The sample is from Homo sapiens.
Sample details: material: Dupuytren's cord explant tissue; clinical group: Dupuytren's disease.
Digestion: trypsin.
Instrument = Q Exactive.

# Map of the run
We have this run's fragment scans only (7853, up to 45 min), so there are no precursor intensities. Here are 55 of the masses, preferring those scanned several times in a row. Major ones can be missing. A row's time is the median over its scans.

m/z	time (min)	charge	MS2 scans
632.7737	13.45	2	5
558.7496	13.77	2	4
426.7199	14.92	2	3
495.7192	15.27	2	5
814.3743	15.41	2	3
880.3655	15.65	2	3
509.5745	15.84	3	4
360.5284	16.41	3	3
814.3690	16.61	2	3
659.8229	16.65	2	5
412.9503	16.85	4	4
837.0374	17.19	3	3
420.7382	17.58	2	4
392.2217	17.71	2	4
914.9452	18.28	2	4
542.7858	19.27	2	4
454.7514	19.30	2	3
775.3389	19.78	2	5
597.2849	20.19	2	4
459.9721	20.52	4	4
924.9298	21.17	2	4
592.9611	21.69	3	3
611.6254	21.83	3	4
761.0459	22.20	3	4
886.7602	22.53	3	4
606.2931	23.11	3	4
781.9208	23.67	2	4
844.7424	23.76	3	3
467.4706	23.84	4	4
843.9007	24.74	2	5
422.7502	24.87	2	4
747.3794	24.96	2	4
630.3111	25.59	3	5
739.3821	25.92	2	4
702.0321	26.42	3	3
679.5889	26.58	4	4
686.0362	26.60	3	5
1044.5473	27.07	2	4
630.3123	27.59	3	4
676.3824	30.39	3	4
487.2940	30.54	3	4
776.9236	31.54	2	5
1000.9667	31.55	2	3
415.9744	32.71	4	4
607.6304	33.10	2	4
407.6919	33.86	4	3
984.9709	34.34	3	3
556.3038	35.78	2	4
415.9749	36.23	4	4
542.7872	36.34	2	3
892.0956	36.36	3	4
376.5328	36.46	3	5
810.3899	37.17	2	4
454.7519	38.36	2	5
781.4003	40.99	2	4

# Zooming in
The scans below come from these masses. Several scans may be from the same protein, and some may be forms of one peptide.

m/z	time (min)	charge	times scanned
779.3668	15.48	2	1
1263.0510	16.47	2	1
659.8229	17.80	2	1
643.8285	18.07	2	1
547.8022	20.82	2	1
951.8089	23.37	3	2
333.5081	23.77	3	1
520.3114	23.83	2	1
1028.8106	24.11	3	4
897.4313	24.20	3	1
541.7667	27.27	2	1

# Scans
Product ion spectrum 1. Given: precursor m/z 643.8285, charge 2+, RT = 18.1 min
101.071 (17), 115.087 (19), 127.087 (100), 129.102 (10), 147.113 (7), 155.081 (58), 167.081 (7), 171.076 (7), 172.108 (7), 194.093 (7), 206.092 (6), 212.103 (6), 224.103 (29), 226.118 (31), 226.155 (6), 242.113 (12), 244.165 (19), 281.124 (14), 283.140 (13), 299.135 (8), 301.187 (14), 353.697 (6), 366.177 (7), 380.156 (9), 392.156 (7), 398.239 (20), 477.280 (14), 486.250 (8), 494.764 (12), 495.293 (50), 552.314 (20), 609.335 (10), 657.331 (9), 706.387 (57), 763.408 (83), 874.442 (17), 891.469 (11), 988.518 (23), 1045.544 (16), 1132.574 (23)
Annotation: [(147.113, "y1"), (244.165, "y2"), (301.187, "y3"), (398.239, "y4"), (495.293, "y5"), (552.314, "y6"), (609.335, "y7"), (706.387, "y8"), (353.697, "y8^2+"), (763.408, "y9"), (891.469, "y10"), (988.518, "y11"), (494.764, "y11^2+"), (1045.544, "y12"), (1132.574, "y13"), (155.081, "b2"), (242.113, "b3"), (299.135, "b4"), (129.102, "y1-H2O"), (226.155, "y2-H2O"), (874.442, "y10-NH3"), (486.250, "y11-NH3^2+"), (224.103, "b3-H2O"), (281.124, "b4-H2O"), (127.087, "a2"), (212.103, "internal-GPG"), (226.118, "internal-PQ"), (283.140, "internal-GPQ"), (101.071, "imm Q")]
Possible peptides:
1. GPSGPQGPGGPPGPK [confident]

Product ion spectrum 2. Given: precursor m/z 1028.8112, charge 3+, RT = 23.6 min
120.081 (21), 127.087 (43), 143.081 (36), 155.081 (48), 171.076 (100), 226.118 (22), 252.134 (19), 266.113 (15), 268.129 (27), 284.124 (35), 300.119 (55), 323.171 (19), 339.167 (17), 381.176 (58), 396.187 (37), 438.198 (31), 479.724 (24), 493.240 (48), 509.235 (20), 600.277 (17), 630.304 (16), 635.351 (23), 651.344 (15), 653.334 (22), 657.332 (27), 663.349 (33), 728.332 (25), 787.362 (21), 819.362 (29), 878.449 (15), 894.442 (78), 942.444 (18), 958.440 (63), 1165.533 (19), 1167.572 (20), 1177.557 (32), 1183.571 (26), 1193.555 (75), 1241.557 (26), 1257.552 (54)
Annotation: [(630.304, "y6"), (958.440, "y10"), (479.724, "y10^2+"), (1257.552, "y13"), (819.362, "y17^2+"), (663.349, "b8"), (653.334, "y7-CH4SO"), (894.442, "y10-CH4SO"), (1193.555, "y13-CH4SO"), (787.362, "y17-CH4SO^2+"), (323.171, "b4-H2O"), (635.351, "a8"), (120.081, "imm F")]
Possible peptides:
1. GLP(ox)GPPGAP(ox)GPQGFQGPPGEP(ox)GEP(ox)GASGPM(ox)GPR [unlikely]
2. GLP(ox)GPPGAP(ox)GPQGFQGPPGEP(ox)GEP(ox)GASGP(ox)MGPR [unlikely]
3. GLP(ox)GPPGAP(ox)GPQGFQGPPGEP(ox)GEP(ox)GASGPMGP(ox)R [unlikely]
The site of the modification is ambiguous.

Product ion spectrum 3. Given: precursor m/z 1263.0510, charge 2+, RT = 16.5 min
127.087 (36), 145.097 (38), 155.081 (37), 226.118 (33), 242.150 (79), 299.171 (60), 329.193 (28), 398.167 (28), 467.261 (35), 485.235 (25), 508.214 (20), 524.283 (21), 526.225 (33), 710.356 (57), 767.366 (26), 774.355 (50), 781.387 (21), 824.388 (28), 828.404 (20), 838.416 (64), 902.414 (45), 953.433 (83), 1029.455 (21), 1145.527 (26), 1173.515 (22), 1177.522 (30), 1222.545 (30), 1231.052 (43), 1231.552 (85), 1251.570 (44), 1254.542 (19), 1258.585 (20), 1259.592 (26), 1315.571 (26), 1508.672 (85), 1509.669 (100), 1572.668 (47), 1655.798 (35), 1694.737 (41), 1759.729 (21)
Annotation: [(329.193, "y3"), (774.355, "y7"), (902.414, "y9"), (1315.571, "y13"), (1572.668, "y16"), (398.167, "b5"), (526.225, "b7"), (767.366, "b9"), (824.388, "b10"), (953.433, "b11"), (710.356, "y7-CH4SO"), (838.416, "y9-CH4SO"), (1251.570, "y13-CH4SO"), (1508.672, "y16-CH4SO"), (1694.737, "y18-CH4SO"), (508.214, "b7-H2O"), (1231.052, "p-CH4SO^2+"), (1254.542, "p-NH3^2+"), (226.118, "internal-AGP"), (299.171, "internal-GP(ox)K"), (467.261, "internal-PAGP(ox)K"), (524.283, "internal-PAGP(ox)KG"), (1231.552, "p-CH4SO^2+ isotope"), (1509.669, "y16-CH4SO isotope")]
Possible peptides:
1. GDAGPAGP(ox)KGEP(ox)GSP(ox)GENGAP(ox)GQM(ox)GPR [unlikely]

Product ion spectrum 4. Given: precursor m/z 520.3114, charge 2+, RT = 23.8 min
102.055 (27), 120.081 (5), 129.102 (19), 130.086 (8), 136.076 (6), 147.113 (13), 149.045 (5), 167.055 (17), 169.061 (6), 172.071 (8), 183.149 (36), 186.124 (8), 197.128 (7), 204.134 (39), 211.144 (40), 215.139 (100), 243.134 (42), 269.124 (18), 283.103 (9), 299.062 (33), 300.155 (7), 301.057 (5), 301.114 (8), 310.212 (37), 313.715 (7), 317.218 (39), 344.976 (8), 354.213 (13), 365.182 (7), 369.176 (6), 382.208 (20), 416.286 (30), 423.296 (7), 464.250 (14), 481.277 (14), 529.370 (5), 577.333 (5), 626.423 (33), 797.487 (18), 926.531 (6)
Annotation: [(147.113, "y1"), (204.134, "y2"), (317.218, "y3"), (416.286, "y4"), (529.370, "y5"), (626.423, "y6"), (313.715, "y6^2+"), (797.487, "y8"), (926.531, "y9"), (243.134, "b2"), (300.155, "b3"), (129.102, "y1-H2O"), (130.086, "y1-NH3"), (186.124, "y2-H2O"), (215.139, "a2"), (172.071, "internal-GN"), (183.149, "internal-PI-CO"), (211.144, "internal-PI"), (269.124, "internal-GNP"), (283.103, "internal-EGN-H2O"), (301.114, "internal-EGN"), (310.212, "internal-PIV"), (382.208, "internal-GNPI"), (423.296, "internal-PIVL"), (102.055, "imm E")]
Possible peptides:
1. LEGNPIVLGK [confident]

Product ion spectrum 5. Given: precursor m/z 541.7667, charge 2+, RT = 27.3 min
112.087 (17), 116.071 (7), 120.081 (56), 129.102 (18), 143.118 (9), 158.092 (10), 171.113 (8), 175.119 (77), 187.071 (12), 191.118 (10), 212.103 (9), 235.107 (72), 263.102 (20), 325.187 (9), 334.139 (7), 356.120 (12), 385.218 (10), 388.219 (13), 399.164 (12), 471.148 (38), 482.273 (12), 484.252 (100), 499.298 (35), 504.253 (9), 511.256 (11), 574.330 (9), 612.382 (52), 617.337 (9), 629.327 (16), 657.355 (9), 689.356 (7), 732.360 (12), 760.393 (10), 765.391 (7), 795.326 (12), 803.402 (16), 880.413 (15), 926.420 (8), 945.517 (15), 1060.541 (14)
Annotation: [(175.119, "y1"), (499.298, "y4"), (612.382, "y5"), (945.517, "y8"), (356.120, "b3"), (471.148, "b4"), (795.326, "b7"), (158.092, "y1-NH3"), (385.218, "y3-NH3"), (482.273, "y4-NH3"), (187.071, "internal-AD"), (212.103, "internal-PN"), (325.187, "internal-IPN"), (334.139, "internal-FAD"), (112.087, "imm R-NH3"), (120.081, "imm F")]
Possible peptides:
1. DFADIPNLR with a sodium ion in place of a proton (+21.982 Da) (unlocalised) [probable]

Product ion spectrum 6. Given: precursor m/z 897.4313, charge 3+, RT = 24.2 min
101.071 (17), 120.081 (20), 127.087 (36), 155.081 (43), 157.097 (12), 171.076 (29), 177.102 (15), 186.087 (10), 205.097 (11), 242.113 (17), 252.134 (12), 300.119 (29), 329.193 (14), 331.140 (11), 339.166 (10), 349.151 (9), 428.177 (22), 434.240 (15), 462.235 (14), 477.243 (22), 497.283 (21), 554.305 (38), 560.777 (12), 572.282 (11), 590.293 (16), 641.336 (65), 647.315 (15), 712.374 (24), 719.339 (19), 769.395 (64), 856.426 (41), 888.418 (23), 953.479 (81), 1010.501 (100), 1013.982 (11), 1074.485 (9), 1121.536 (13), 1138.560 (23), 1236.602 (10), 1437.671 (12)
Annotation: none made
Possible peptides: unidentified

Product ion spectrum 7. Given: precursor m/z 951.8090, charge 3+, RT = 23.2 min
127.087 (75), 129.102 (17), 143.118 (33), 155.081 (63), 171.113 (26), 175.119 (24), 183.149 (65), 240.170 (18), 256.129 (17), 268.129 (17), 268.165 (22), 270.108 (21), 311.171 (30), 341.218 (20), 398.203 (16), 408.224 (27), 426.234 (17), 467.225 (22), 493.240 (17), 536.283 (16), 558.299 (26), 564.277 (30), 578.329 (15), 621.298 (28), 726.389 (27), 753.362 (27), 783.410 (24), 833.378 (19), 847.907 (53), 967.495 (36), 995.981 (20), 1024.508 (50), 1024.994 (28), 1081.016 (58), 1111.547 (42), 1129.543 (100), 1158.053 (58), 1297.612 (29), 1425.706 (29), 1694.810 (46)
Annotation: [(175.119, "y1"), (558.299, "y6"), (726.389, "y8"), (783.410, "y9"), (967.495, "y11"), (1024.508, "y12"), (1111.547, "y13"), (1297.612, "y15"), (1425.706, "y16"), (1694.810, "y19"), (847.907, "y19^2+"), (995.981, "y23^2+"), (1081.016, "y25^2+"), (1129.543, "y26^2+"), (1158.053, "y27^2+"), (171.113, "b2"), (426.234, "b5"), (311.171, "b4-H2O"), (408.224, "b5-H2O"), (578.329, "b7-H2O"), (143.118, "a2"), (127.087, "internal-GP-CO"), (155.081, "internal-GP"), (256.129, "internal-TGP"), (268.129, "internal-GPP(ox)"), (268.165, "internal-GPI"), (270.108, "internal-PGD"), (398.203, "internal-PGDK"), (467.225, "internal-P(ox)GPAGA"), (493.240, "internal-PP(ox)GPAG")]
Possible peptides:
1. GLTGPIGPP(ox)GPAGAPGDKGESGPSGPAGPTGAR [likely]

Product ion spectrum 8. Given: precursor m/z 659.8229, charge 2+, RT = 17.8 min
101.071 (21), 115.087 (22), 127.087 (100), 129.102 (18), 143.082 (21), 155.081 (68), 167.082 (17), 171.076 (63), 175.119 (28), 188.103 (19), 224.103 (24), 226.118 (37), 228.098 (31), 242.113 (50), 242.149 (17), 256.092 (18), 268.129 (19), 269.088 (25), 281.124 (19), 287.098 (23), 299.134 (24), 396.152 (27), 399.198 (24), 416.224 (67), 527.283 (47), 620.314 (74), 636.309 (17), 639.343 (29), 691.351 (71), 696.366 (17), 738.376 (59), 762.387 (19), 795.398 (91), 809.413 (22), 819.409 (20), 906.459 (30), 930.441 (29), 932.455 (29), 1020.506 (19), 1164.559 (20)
Annotation: [(527.283, "y5"), (738.376, "y8"), (795.398, "y9"), (1020.506, "y11"), (1164.559, "y13"), (155.081, "b2"), (242.113, "b3"), (299.134, "b4"), (129.102, "y1-H2O"), (242.149, "y2-H2O"), (224.103, "b3-H2O"), (281.124, "b4-H2O"), (127.087, "a2"), (268.129, "internal-GPP(ox)"), (101.071, "imm Q")]
Possible peptides:
1. GPSGPQGPGGPP(ox)GP(ox)K [unlikely]
2. GPSGPQGPGGP(ox)P(ox)GPK [unlikely]
The site of the modification is ambiguous.

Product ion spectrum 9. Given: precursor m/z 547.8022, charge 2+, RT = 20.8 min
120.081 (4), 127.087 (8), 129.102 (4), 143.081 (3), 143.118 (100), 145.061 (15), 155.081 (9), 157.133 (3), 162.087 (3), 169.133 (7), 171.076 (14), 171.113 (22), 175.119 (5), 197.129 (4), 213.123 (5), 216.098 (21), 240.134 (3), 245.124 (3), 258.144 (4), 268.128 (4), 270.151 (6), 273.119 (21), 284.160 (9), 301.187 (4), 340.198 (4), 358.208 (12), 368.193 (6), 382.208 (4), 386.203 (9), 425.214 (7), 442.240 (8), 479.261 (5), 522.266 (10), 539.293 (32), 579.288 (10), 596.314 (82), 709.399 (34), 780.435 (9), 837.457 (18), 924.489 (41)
Annotation: [(175.119, "y1"), (442.240, "y4"), (539.293, "y5"), (596.314, "y6"), (709.399, "y7"), (780.435, "y8"), (837.457, "y9"), (924.489, "y10"), (171.113, "b2"), (258.144, "b3"), (386.203, "b5"), (425.214, "y4-NH3"), (522.266, "y5-NH3"), (579.288, "y6-NH3"), (382.208, "y8-NH3^2+"), (240.134, "b3-H2O"), (368.193, "b5-H2O"), (143.118, "a2"), (358.208, "a5"), (127.087, "internal-GP-CO"), (143.081, "internal-P(ox)G-CO"), (145.061, "internal-SG"), (155.081, "internal-GP"), (171.076, "internal-P(ox)G"), (216.098, "internal-SGA"), (268.128, "internal-GPP(ox)")]
Possible peptides:
1. GISGAIGPP(ox)GPR [likely]

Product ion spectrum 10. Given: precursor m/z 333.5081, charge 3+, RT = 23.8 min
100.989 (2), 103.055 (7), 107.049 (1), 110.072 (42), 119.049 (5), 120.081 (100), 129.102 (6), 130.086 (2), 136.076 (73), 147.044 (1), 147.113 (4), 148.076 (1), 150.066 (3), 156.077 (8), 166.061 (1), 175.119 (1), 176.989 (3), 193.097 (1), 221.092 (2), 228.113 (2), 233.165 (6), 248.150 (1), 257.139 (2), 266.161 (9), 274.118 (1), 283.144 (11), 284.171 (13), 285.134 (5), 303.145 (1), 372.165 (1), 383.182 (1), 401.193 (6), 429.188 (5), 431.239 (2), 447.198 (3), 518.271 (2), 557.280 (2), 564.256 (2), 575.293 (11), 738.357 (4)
Annotation: [(147.113, "y1"), (284.171, "y2"), (431.239, "y3"), (518.271, "y4"), (575.293, "y5"), (738.357, "y6"), (129.102, "y1-H2O"), (130.086, "y1-NH3"), (266.161, "y2-H2O"), (557.280, "y5-H2O"), (233.165, "a2"), (193.097, "internal-YG-CO"), (221.092, "internal-YG"), (257.139, "internal-FH-CO"), (285.134, "internal-FH"), (372.165, "internal-SFH"), (429.188, "internal-GSFH"), (110.072, "imm H"), (120.081, "imm F"), (136.076, "imm Y")]
Possible peptides:
1. IFYGSFHK [possible]
2. LFYGSFHK [possible]
I/L variants: identical fragment masses.

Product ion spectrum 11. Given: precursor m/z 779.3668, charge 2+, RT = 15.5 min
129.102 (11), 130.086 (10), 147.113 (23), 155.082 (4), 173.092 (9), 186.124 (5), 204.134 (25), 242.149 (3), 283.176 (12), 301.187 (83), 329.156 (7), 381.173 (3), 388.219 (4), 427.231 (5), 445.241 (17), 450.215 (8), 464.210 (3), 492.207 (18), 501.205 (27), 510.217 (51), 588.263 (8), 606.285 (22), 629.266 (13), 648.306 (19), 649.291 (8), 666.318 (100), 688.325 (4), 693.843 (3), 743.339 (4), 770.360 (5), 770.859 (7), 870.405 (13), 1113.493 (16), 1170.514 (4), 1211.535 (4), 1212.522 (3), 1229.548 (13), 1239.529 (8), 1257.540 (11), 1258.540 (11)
Annotation: [(147.113, "y1"), (204.134, "y2"), (301.187, "y3"), (388.219, "y4"), (445.241, "y5"), (688.325, "y8"), (329.156, "b3"), (501.205, "b5"), (629.266, "b7"), (870.405, "b9"), (1113.493, "b12"), (1170.514, "b13"), (1257.540, "b14"), (129.102, "y1-H2O"), (130.086, "y1-NH3"), (186.124, "y2-H2O"), (283.176, "y3-H2O"), (427.231, "y5-H2O"), (606.285, "y14-H2O^2+"), (1239.529, "b14-H2O"), (1229.548, "a14"), (770.360, "p-H2O^2+"), (770.859, "p-NH3^2+"), (155.082, "internal-PG"), (242.149, "internal-P(ox)K"), (1258.540, "b14 isotope")]
Possible peptides:
1. GDRGDAGP(ox)KGADGSPGK [unlikely]

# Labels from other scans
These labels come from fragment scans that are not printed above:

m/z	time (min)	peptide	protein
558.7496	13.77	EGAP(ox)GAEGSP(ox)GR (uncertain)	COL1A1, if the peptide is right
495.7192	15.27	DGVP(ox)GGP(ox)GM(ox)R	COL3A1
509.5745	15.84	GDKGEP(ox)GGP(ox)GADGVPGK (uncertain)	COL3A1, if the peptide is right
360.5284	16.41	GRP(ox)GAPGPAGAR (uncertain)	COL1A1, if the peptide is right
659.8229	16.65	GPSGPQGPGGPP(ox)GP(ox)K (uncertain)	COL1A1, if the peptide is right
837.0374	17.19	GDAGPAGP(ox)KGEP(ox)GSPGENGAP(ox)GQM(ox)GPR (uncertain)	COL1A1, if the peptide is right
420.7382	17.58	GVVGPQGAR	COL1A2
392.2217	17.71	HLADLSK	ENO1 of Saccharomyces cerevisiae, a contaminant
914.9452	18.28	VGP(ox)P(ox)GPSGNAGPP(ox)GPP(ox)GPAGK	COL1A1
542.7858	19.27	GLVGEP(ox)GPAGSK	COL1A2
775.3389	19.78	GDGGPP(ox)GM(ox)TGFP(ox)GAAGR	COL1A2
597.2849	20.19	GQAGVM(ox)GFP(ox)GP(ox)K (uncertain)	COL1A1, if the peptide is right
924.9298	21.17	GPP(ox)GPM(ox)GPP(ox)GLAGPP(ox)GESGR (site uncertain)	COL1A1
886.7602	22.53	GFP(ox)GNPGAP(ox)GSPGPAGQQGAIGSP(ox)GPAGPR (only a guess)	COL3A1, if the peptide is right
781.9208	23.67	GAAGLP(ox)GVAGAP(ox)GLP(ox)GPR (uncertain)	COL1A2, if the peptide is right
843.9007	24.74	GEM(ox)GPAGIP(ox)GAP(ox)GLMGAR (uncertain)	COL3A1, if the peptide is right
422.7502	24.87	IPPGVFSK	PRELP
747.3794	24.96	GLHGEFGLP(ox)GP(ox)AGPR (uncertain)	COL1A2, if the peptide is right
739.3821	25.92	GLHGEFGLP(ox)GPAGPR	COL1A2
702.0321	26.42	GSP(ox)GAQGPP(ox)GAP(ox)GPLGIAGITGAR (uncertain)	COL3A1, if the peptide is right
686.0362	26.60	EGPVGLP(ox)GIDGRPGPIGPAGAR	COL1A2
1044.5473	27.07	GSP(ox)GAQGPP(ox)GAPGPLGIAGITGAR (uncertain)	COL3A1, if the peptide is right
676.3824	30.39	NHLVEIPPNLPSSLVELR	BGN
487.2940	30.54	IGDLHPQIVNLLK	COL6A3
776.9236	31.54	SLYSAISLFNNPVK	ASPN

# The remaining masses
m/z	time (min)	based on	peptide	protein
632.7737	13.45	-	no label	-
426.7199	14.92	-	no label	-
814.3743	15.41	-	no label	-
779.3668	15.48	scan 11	GDRGDAGP(ox)KGADGSPGK (only a guess)	COL1A1, if the peptide is right
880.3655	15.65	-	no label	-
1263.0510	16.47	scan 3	GDAGPAGP(ox)KGEP(ox)GSP(ox)GENGAP(ox)GQM(ox)GPR (only a guess)	COL1A1, if the peptide is right
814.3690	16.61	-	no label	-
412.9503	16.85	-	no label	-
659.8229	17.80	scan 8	GPSGPQGPGGPP(ox)GP(ox)K (only a guess)	COL1A1, if the peptide is right
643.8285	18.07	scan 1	GPSGPQGPGGPPGPK	COL1A1
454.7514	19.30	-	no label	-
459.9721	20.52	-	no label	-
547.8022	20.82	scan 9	GISGAIGPP(ox)GPR (uncertain)	COL12A1, if the peptide is right
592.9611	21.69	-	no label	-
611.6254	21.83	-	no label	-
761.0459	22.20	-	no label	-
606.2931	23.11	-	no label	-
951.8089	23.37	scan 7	GLTGPIGPP(ox)GPAGAPGDKGESGPSGPAGPTGAR (uncertain)	COL1A1, if the peptide is right
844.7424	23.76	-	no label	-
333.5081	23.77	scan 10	IFYGSFHK (I or L uncertain)	COL12A1 (or a close relative)
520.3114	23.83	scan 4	LEGNPIVLGK	OGN
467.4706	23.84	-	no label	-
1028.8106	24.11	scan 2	GLP(ox)GPPGAP(ox)GPQGFQGPPGEP(ox)GEP(ox)GASGPM(ox)GPR (only a guess)	COL1A1, if the peptide is right
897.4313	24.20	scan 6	no label	-
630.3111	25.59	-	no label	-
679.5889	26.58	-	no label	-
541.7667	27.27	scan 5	DFADIPNLR plus a sodium ion in place of a proton (+21.982 Da), site not determined	OGN
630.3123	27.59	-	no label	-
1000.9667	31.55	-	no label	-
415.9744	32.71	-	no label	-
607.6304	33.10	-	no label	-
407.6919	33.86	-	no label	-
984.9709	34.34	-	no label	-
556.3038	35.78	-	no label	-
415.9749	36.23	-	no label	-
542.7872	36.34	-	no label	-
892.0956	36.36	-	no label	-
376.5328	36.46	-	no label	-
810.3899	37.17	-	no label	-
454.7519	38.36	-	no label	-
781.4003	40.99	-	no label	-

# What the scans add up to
- Scans 4 and 5: 2 peptides of Mimecan (OGN, P20774). These scans cover residues 138-146 and 272-281 of its 298 residues.